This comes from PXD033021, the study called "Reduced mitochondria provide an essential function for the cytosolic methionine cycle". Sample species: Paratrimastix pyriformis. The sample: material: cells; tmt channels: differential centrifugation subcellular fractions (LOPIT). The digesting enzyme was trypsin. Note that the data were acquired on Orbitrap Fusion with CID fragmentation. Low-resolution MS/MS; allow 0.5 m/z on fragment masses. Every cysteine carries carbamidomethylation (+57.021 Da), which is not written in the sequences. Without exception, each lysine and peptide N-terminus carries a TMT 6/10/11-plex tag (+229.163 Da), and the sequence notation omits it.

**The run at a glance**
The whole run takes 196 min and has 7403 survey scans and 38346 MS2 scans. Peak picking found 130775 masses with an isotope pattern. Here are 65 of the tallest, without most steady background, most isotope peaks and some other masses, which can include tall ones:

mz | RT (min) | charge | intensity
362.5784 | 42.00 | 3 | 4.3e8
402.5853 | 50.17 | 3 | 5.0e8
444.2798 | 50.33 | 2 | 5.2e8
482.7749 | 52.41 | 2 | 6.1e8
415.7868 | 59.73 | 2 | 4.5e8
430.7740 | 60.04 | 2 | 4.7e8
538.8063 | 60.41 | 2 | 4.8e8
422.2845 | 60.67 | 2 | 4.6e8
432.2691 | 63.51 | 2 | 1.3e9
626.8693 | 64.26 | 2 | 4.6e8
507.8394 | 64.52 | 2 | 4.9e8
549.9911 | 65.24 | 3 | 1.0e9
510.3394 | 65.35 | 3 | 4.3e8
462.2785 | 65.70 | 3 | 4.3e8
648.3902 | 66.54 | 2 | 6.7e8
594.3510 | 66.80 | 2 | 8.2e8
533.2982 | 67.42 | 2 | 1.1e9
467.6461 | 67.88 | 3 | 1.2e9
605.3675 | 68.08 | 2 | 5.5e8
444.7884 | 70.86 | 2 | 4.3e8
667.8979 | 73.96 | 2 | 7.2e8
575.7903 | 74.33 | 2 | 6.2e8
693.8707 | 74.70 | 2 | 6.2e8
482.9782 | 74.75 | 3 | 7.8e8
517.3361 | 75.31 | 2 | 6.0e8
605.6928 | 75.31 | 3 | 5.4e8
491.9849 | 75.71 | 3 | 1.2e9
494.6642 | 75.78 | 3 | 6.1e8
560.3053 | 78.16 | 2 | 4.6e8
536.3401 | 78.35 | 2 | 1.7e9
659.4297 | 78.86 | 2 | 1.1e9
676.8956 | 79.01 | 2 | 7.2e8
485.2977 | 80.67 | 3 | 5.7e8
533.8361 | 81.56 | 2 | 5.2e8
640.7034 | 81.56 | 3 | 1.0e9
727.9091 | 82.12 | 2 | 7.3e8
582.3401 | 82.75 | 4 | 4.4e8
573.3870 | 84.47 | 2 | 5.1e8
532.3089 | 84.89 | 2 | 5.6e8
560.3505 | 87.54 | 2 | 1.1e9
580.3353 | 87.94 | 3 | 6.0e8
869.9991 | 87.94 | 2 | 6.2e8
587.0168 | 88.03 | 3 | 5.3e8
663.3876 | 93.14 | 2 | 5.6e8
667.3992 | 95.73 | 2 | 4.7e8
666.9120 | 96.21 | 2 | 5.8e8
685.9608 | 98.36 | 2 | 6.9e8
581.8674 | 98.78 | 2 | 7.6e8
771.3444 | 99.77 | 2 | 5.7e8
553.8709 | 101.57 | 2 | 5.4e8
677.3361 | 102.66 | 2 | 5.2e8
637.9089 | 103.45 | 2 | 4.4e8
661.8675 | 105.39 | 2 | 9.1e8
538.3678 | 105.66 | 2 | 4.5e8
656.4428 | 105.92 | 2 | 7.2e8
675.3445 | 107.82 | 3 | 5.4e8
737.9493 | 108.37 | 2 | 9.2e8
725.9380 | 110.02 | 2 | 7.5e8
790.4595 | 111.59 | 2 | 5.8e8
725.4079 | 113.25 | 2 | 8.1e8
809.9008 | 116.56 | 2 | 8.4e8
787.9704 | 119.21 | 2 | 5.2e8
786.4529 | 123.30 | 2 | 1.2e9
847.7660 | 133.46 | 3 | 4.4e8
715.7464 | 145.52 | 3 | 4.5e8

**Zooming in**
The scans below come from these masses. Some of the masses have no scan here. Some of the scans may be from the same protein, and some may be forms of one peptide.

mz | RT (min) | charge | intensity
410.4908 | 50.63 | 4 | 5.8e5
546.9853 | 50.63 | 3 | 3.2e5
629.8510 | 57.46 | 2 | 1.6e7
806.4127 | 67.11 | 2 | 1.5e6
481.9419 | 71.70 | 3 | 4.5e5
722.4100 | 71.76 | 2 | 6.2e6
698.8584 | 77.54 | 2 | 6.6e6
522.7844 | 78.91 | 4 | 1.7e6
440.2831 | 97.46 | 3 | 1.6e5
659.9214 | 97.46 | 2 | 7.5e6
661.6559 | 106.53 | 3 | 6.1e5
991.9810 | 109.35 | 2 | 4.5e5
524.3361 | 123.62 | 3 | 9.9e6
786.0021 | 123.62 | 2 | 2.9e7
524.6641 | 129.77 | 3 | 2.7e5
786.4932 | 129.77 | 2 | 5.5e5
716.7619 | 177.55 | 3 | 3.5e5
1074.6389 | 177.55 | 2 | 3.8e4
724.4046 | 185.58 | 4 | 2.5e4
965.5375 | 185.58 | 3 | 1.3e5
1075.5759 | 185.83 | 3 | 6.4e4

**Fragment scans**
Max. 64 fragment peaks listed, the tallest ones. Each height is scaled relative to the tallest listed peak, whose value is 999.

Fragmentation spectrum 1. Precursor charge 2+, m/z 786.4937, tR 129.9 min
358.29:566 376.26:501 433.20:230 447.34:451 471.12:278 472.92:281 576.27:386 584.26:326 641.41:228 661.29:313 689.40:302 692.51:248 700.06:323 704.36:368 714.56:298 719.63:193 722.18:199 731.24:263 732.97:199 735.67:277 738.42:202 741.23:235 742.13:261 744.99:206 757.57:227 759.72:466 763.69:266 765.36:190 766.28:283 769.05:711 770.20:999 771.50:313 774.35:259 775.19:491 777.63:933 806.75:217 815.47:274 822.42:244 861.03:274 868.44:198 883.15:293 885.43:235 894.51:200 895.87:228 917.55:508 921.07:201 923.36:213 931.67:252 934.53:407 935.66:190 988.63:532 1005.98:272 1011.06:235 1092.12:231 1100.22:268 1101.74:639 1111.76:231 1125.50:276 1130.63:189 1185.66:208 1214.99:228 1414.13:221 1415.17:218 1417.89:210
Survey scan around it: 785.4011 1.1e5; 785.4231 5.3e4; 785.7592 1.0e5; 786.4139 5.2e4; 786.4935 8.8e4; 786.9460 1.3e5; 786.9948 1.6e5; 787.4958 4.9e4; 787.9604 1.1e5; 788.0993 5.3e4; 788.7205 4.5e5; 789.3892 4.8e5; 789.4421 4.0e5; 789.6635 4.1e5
Explained peaks:
mz,ion
376.26,y1
447.34,y2
576.27,y3
689.40,y4
931.67,y6
988.63,y7
1101.74,y8
358.29,b1
471.12,b2
584.26,b3
641.41,b4
770.20,b5
1125.50,b8
777.63,precursor-18(2+)
Call: QILGQ[+0.9840]ILEAK
Confidence in the match: near certain, 98%
Protein: V-type proton ATPase subunit D 1 (PAPYR_7189, A0ABQ8UDL9)

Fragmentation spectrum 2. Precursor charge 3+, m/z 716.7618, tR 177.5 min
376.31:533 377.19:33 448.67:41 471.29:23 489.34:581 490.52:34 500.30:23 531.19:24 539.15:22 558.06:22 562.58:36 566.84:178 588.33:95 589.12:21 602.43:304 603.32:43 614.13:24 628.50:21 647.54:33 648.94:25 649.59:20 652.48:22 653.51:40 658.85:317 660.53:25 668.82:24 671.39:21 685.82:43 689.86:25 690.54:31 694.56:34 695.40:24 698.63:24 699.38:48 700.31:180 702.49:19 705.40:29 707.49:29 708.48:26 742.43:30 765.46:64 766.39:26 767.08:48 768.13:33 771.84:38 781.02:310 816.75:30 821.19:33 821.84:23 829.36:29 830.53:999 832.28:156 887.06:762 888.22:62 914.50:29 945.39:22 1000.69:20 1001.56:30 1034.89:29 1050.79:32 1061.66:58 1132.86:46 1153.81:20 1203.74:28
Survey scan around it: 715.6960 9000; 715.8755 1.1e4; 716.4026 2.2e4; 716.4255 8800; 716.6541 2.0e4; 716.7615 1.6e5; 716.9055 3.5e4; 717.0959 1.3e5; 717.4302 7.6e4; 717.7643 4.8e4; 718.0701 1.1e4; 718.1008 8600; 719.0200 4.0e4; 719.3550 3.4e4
Explained peaks:
mz,ion
376.31,y1
489.34,y2
588.33,y3
832.28,y5
653.51,y10(2+)
742.43,b5
914.50,b7
1061.66,b8
566.84,b9(2+)
1203.74,b10
602.43,b10(2+)
658.85,b11(2+)
781.02,b13(2+)
830.53,b14(2+)
887.06,b15(2+)
700.31,y4-17
377.19,y1 iso1
490.52,y2 iso1
Call: LASLQTAFAALDEVIK
Confidence in the match: near certain, 99%
Protein: V-type proton ATPase subunit D 1 (PAPYR_7189, A0ABQ8UDL9)

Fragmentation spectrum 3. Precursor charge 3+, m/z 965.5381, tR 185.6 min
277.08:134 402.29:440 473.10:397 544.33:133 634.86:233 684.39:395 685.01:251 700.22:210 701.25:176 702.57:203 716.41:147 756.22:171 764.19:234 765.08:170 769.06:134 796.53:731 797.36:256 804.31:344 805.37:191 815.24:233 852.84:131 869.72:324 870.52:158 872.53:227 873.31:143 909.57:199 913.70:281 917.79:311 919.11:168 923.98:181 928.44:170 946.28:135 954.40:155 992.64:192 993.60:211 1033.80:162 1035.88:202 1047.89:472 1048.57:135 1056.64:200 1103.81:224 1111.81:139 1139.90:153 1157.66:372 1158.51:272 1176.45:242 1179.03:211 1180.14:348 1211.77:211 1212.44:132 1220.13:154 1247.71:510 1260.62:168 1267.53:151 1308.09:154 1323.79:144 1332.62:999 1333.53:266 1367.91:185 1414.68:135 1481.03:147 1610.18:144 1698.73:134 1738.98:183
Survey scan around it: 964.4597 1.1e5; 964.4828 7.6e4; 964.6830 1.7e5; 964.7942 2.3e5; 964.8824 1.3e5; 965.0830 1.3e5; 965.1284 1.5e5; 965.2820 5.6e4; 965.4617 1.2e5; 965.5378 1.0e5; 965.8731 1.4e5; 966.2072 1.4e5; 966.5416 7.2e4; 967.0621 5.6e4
Explained peaks:
mz,ion
402.29,y4
473.10,y5
544.33,y6
872.53,y9
1157.66,y12
1414.68,y14
796.53,b6
992.64,b8
1139.90,b9
1367.91,b11
684.39,b11(2+)
1481.03,b12
869.72,b14(2+)
1047.89,b18(2+)
1176.45,b20(2+)
1211.77,b21(2+)
1332.62,b24(2+)
946.28,b16-18(2+)
634.86,y13-18(2+) or b10(2+)
1111.81,b19(2+) or a9
797.36,b6 iso1
1158.51,y12 iso1
Call: IAGVLLPVFEVLQEGNNAQEAAGLGR
Confidence in the match: very likely, 90%
Protein: V-type proton ATPase subunit D 1 (PAPYR_7189, A0ABQ8UDL9)

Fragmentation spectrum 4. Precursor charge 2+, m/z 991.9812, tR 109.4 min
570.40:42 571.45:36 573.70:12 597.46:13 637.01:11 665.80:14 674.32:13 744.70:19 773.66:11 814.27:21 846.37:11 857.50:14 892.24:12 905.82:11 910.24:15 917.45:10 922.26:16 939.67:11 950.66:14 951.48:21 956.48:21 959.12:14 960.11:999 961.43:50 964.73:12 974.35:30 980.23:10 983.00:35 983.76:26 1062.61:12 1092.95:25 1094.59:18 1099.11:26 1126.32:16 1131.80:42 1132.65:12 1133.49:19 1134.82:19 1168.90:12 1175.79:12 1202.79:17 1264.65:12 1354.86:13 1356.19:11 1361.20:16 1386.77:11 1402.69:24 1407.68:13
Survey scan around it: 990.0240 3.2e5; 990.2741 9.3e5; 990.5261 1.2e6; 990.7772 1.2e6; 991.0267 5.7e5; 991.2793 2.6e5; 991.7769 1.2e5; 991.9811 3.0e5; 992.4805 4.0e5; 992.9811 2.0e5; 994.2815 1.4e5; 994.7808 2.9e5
Explained peaks:
mz,ion
1402.69,b11
983.00,precursor-18(2+)
Call: PVGNFLSEEEAM[+15.9949]QMR
Confidence in the match: toss-up, 40%
Lower-ranked matches: PVGNFLSEEEAMQM[+15.9949]R [long shot, 25%]
Protein: Carbamate kinase (PAPYR_6208, A0ABQ8UFR7), if the peptide is right

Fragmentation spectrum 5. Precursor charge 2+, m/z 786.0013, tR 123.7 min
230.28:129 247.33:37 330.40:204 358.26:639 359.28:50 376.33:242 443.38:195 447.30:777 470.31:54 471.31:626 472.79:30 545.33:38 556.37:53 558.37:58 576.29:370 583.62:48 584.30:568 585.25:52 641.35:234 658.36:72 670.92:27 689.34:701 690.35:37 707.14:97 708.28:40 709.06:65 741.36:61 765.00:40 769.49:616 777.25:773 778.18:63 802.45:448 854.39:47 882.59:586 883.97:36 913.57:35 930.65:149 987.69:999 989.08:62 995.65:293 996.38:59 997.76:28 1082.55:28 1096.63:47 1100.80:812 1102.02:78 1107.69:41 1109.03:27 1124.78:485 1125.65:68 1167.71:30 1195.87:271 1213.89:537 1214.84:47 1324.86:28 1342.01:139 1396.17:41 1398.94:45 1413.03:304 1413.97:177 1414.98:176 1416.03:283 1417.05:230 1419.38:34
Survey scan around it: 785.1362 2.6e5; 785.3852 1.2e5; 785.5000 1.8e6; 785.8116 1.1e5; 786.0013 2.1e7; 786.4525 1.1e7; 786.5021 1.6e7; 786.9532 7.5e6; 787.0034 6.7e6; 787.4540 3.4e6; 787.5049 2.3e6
Relative to scan 1, the neutral mass is about 0.98 Da lighter. Shared peaks include scan 1's b1, b2, b3, b4, y1, y2, y3 and y4.
Explained peaks:
mz,ion
376.33,y1
447.30,y2
576.29,y3
689.34,y4
802.45,y5
930.65,y6
987.69,y7
1100.80,y8
1213.89,y9
358.26,b1
471.31,b2
584.30,b3
641.35,b4
769.49,b5
882.59,b6
995.65,b7
1124.78,b8
558.37,y3-18
913.57,y6-17
1082.55,y8-18
1107.69,b8-17
330.40,a1
443.38,a2
556.37,a3
1096.63,a8
1167.71,a9
1195.87,b9 or y9-18
777.25,precursor-18(2+)
585.25,b3 iso1
690.35,y4 iso1
1125.65,b8 iso1
1214.84,y9 iso1
Call: QILGQILEAK
Confidence in the match: near certain, 99%
Protein: V-type proton ATPase subunit D 1 (PAPYR_7189, A0ABQ8UDL9)

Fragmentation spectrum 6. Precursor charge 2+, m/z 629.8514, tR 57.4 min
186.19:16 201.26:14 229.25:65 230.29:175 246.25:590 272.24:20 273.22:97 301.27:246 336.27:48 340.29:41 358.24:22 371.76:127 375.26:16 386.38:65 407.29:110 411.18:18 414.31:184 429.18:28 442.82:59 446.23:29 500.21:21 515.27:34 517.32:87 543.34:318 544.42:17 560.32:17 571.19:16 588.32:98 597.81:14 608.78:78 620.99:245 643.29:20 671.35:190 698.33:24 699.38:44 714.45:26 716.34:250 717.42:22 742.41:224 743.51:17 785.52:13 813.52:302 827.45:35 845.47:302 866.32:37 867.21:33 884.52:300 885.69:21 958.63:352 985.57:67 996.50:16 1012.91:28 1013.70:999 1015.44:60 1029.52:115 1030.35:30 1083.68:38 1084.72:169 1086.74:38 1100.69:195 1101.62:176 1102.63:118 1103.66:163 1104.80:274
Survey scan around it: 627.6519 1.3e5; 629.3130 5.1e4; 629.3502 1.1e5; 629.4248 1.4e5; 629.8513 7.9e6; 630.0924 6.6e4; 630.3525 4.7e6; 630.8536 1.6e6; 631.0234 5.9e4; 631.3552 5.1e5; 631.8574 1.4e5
Explained peaks:
mz,ion
246.25,y2
375.26,y3
446.23,y4
517.32,y5
588.32,y6
716.34,y7
845.47,y8
958.63,y9
301.27,b1
414.31,b2
543.34,b3
671.35,b4
742.41,b5
813.52,b6
884.52,b7
1013.70,b8
1084.72,b9
229.25,y2-17
358.24,y3-17
429.18,y4-17
500.21,y5-17
698.33,y7-18
699.38,y7-17
827.45,y8-18
273.22,a1
386.38,a2
515.27,a3
714.45,a5
985.57,a8
620.99,precursor-18(2+)
544.42,b3 iso1
717.42,y7 iso1
743.51,b5 iso1
885.69,b7 iso1
Call: AIEQAAAEAR
Confidence in the match: near certain, 99%
Protein: V-type proton ATPase subunit D 1 (PAPYR_7189, A0ABQ8UDL9)

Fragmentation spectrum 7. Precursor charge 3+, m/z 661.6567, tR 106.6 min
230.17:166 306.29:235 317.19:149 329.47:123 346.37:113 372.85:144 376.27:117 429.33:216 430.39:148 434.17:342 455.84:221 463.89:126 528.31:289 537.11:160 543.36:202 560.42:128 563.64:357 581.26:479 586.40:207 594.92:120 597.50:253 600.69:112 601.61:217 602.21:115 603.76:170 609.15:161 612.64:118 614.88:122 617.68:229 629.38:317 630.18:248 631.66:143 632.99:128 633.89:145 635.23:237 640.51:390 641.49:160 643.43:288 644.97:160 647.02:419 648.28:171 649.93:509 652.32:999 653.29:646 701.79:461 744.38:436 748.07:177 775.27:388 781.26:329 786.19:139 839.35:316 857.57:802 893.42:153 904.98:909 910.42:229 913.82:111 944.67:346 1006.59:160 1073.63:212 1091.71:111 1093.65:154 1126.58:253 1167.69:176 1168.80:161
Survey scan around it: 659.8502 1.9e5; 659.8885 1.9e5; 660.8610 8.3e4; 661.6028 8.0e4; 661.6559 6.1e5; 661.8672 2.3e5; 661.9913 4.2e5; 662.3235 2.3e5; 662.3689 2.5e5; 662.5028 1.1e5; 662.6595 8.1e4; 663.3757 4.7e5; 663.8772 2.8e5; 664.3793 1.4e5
Explained peaks:
mz,ion
306.29,y2
434.17,y3
581.26,y4
652.32,y5
781.26,y6
910.42,y7
455.84,y7(2+)
1126.58,y9
563.64,y9(2+)
597.50,b4
744.38,b5
857.57,b6
944.67,b7
1073.63,b8
602.21,b9(2+)
701.79,b11(2+)
775.27,b12(2+)
839.35,b13(2+)
904.98,b14(2+)
635.23,y5-17
463.89,b7-18(2+)
Call: PVGNFLSEEEAM[+15.9949]QMR
Confidence in the match: near certain, 98%
Protein: Carbamate kinase (PAPYR_6208, A0ABQ8UFR7)

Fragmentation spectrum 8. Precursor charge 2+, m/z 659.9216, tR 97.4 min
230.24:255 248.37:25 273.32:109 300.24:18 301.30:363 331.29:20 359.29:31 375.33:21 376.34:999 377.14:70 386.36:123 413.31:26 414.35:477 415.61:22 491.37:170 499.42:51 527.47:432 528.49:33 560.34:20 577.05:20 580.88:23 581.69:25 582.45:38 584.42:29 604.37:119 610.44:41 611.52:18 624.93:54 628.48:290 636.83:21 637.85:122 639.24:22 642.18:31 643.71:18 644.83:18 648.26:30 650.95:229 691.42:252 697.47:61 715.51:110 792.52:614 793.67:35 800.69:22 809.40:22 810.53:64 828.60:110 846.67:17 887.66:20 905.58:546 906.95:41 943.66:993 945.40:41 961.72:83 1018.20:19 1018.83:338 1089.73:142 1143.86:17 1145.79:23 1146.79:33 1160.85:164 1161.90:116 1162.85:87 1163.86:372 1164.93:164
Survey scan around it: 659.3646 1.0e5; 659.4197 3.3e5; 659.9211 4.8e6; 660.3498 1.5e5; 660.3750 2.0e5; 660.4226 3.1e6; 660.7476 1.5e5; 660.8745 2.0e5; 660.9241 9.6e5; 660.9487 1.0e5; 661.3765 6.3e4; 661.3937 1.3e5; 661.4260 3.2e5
Explained peaks:
mz,ion
376.34,y1
491.37,y2
604.37,y3
691.42,y4
792.52,y5
905.58,y6
1018.83,y7
301.30,b1
414.35,b2
527.47,b3
628.48,b4
715.51,b5
828.60,b6
943.66,b7
359.29,y1-17
610.44,b4-18
697.47,b5-18
810.53,b6-18
273.32,a1
386.36,a2
499.42,a3
800.69,a6
650.95,precursor-18(2+)
528.49,b3 iso1
611.52,b4-18 iso1
793.67,y5 iso1
Call: AIITSLDK
Confidence in the match: near certain, 99%
Protein: Carbamate kinase (PAPYR_6208, A0ABQ8UFR7)

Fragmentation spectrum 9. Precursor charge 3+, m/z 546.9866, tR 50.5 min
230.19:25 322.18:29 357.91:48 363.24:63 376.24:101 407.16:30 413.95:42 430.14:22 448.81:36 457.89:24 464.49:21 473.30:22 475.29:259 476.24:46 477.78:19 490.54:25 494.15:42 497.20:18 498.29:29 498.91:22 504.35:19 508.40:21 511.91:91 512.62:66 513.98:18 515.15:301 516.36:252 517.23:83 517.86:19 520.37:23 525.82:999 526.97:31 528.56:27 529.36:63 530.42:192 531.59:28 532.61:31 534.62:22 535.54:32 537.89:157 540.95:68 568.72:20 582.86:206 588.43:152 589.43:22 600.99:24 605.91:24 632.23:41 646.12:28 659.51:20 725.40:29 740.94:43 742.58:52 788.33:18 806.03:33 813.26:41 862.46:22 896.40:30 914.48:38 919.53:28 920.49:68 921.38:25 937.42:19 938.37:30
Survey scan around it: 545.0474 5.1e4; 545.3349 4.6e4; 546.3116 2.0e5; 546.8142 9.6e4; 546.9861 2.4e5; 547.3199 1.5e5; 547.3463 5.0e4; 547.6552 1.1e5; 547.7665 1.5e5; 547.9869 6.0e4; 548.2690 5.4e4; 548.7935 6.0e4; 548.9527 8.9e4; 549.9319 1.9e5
Explained peaks:
mz,ion
376.24,y1
475.29,y2
588.43,y3
725.40,y4
498.91,y7(2+)
407.16,b5(2+)
914.48,b6
525.82,b7(2+)
582.86,b8(2+)
896.40,b6-18
476.24,y2 iso1
589.43,y3 iso1
Call: HM[+15.9949]EAVTHLVK
Confidence in the match: near certain, 99%
Protein: V-type proton ATPase subunit D 1 (PAPYR_7189, A0ABQ8UDL9)

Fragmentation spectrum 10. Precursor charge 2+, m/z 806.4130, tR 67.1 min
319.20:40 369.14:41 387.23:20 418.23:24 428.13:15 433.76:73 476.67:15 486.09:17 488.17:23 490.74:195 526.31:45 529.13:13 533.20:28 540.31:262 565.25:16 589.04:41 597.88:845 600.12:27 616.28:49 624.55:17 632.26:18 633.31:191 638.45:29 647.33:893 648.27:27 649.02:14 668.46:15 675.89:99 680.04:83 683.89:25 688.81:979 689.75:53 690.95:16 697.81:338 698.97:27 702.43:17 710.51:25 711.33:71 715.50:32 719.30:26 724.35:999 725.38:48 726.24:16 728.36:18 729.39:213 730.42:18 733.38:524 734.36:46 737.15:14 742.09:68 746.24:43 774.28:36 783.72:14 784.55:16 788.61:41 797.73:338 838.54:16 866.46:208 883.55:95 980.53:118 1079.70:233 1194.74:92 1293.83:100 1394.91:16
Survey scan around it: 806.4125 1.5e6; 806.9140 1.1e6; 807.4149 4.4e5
Explained peaks:
mz,ion
319.20,y3
418.23,y4
533.20,y5
746.24,y7
883.55,y8
488.17,b2
616.28,b3
729.39,b4
866.46,b5
980.53,b6
490.74,b6(2+)
1079.70,b7
540.31,b7(2+)
1194.74,b8
597.88,b8(2+)
1293.83,b9
647.33,b9(2+)
697.81,b10(2+)
733.38,b11(2+)
711.33,b4-18
797.73,precursor-18(2+)
730.42,b4 iso1
Call: EEQIHNVDVTAQ
Confidence in the match: near certain, 99%
Protein: Carbamate kinase (PAPYR_6208, A0ABQ8UFR7)

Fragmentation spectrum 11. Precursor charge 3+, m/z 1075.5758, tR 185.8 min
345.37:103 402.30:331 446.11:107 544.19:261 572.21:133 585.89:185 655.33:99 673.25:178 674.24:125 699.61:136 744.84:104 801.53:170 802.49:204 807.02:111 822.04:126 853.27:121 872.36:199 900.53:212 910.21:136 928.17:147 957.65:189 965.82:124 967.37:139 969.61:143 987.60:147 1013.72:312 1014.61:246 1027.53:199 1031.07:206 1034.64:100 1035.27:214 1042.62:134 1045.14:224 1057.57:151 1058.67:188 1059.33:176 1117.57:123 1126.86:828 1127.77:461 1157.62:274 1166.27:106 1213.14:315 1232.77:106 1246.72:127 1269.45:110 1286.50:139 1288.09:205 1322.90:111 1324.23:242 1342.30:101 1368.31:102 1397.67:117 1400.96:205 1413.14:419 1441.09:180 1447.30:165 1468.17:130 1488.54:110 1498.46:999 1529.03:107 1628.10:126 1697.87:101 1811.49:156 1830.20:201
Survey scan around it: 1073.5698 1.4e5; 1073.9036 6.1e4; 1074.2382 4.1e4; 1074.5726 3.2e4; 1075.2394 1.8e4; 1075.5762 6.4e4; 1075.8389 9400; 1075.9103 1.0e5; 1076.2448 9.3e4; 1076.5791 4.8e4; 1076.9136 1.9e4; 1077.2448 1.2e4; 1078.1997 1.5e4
Against scan 3, the neutral mass is about 330.11 Da heavier. The peaks in common include scan 3's y4, y6, y9 and y12. Shifted by that mass, divided by the ion's charge: scan 3's b6 to 1126.86 (b9 here), b8 to 1322.90 (b11 here), b11 to 1697.87 (b14 here), b14(2+) to 1034.64 (b17(2+) here).
Explained peaks:
mz,ion
345.37,y3
402.30,y4
544.19,y6
872.36,y9
1157.62,y12
1286.50,y13
446.11,b2
900.53,b7
1013.72,b8
1126.86,b9
1322.90,b11
1697.87,b14
1034.64,b17(2+)
1441.09,b26(2+)
1488.54,b27-18(2+)
655.33,b4-18 or y7-18
673.25,y7 or b4
801.53,y8 or b6
1213.14,y23(2+) or b21(2+)
1014.61,b8 iso1
1127.77,b9 iso1
Call: SENIAGVLLPVFEVLQEGNNAQEAAGLGR
Confidence in the match: near certain, 99%
Protein: V-type proton ATPase subunit D 1 (PAPYR_7189, A0ABQ8UDL9)

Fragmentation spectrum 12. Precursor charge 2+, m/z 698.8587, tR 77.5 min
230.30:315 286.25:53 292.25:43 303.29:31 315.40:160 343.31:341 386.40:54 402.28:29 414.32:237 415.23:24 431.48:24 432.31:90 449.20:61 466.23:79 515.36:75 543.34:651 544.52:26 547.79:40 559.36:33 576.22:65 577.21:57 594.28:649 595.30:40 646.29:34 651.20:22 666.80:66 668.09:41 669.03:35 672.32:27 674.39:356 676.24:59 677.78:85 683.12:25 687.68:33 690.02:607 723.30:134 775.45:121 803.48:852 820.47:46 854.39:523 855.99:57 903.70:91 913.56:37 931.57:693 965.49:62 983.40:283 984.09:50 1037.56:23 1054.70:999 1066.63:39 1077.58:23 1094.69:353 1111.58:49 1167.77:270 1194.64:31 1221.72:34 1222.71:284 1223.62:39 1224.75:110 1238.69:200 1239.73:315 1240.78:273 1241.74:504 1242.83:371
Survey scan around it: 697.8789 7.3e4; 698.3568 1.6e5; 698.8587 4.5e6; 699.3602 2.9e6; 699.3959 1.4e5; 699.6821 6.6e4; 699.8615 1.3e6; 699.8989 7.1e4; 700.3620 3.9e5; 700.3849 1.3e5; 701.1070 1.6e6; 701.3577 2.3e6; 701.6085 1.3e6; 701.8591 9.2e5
Explained peaks:
mz,ion
303.29,y2
466.23,y3
594.28,y4
723.30,y5
854.39,y6
983.40,y7
343.31,b1
414.32,b2
543.34,b3
674.39,b4
803.48,b5
931.57,b6
1094.69,b7
1222.71,b8
286.25,y2-17
449.20,y3-17
965.49,y7-18
1037.56,y8-17
913.56,b6-18
1077.58,b7-17
315.40,a1
386.40,a2
515.36,a3
775.45,a5
1066.63,a7
1194.64,a8
690.02,precursor-18(2+)
415.23,b2 iso1
544.52,b3 iso1
595.30,y4 iso1
1223.62,b8 iso1
Call: LAEMEQYQR
Confidence in the match: near certain, 99%
Protein: Carbamate kinase (PAPYR_6208, A0ABQ8UFR7)

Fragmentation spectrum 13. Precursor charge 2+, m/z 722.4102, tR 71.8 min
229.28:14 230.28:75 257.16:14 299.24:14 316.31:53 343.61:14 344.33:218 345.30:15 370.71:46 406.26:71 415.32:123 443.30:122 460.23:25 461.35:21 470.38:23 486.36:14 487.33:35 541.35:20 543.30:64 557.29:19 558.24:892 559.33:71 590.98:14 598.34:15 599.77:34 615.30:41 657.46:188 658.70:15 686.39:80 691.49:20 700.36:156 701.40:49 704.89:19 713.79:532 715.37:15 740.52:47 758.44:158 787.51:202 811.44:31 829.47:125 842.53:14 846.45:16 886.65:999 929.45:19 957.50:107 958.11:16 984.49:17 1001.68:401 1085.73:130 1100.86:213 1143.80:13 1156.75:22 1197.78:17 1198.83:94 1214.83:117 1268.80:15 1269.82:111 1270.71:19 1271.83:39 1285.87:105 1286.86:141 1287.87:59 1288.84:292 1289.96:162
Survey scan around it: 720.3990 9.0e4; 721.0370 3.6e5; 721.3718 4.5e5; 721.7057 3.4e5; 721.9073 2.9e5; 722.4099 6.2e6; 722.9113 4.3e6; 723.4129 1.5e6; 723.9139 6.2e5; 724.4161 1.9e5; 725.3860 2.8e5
Explained peaks:
mz,ion
487.33,y4
615.30,y5
686.39,y6
787.51,y7
886.65,y8
1001.68,y9
1100.86,y10
344.33,b1
443.30,b2
558.24,b3
657.46,b4
758.44,b5
829.47,b6
957.50,b7
1085.73,b8
1198.83,b9
1269.82,b10
470.38,y4-17
740.52,b5-18
811.44,b6-18
316.31,a1
415.32,a2
713.79,precursor-18(2+)
559.33,b3 iso1
1270.71,b10 iso1
Call: NVDVTAQQIAR
Confidence in the match: near certain, 99%
Protein: Carbamate kinase (PAPYR_6208, A0ABQ8UFR7)

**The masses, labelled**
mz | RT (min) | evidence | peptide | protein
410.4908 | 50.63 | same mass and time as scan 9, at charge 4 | HM[+15.9949]EAVTHLVK | V-type proton ATPase subunit D 1 (A0ABQ8UDL9)
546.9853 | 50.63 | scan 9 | HM[+15.9949]EAVTHLVK | V-type proton ATPase subunit D 1 (A0ABQ8UDL9)
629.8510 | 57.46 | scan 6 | AIEQAAAEAR | V-type proton ATPase subunit D 1 (A0ABQ8UDL9)
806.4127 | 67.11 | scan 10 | EEQIHNVDVTAQ | Carbamate kinase (A0ABQ8UFR7)
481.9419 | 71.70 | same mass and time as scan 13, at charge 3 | NVDVTAQQIAR | Carbamate kinase (A0ABQ8UFR7)
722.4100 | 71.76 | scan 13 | NVDVTAQQIAR | Carbamate kinase (A0ABQ8UFR7)
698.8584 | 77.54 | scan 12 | LAEMEQYQR | Carbamate kinase (A0ABQ8UFR7)
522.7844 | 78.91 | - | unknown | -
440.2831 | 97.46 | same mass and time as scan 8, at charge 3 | AIITSLDK | Carbamate kinase (A0ABQ8UFR7)
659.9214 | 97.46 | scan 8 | AIITSLDK | Carbamate kinase (A0ABQ8UFR7)
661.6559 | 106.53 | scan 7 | PVGNFLSEEEAM[+15.9949]QMR | Carbamate kinase (A0ABQ8UFR7)
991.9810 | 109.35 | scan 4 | PVGNFLSEEEAM[+15.9949]QMR (only a guess) | Carbamate kinase (A0ABQ8UFR7), if the peptide is right
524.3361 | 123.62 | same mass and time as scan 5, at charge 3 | QILGQILEAK | V-type proton ATPase subunit D 1 (A0ABQ8UDL9)
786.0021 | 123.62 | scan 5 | QILGQILEAK | V-type proton ATPase subunit D 1 (A0ABQ8UDL9)
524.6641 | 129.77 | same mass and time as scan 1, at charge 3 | QILGQ[+0.9840]ILEAK | V-type proton ATPase subunit D 1 (A0ABQ8UDL9)
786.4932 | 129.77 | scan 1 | QILGQ[+0.9840]ILEAK | V-type proton ATPase subunit D 1 (A0ABQ8UDL9)
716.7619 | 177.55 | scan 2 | LASLQTAFAALDEVIK | V-type proton ATPase subunit D 1 (A0ABQ8UDL9)
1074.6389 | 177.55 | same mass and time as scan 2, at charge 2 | LASLQTAFAALDEVIK | V-type proton ATPase subunit D 1 (A0ABQ8UDL9)
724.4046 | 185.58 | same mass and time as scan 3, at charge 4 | IAGVLLPVFEVLQEGNNAQEAAGLGR | V-type proton ATPase subunit D 1 (A0ABQ8UDL9)
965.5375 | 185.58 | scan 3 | IAGVLLPVFEVLQEGNNAQEAAGLGR | V-type proton ATPase subunit D 1 (A0ABQ8UDL9)
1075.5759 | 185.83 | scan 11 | SENIAGVLLPVFEVLQEGNNAQEAAGLGR | V-type proton ATPase subunit D 1 (A0ABQ8UDL9)

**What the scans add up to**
- Scans 1, 2, 3, 5, 6, 9 and 11: 6 peptides of V-type proton ATPase subunit D 1 (PAPYR_7189, A0ABQ8UDL9). These scans cover residues 33-42, 86-114, 126-151 and 201-210 of its 243 residues.
- Scans 7, 8, 10, 12 and 13: 5 peptides of Carbamate kinase (PAPYR_6208, A0ABQ8UFR7). These scans cover residues 22-37, 133-147, 262-270 and 297-304 of its 319 residues. Scan 4 may belong here too.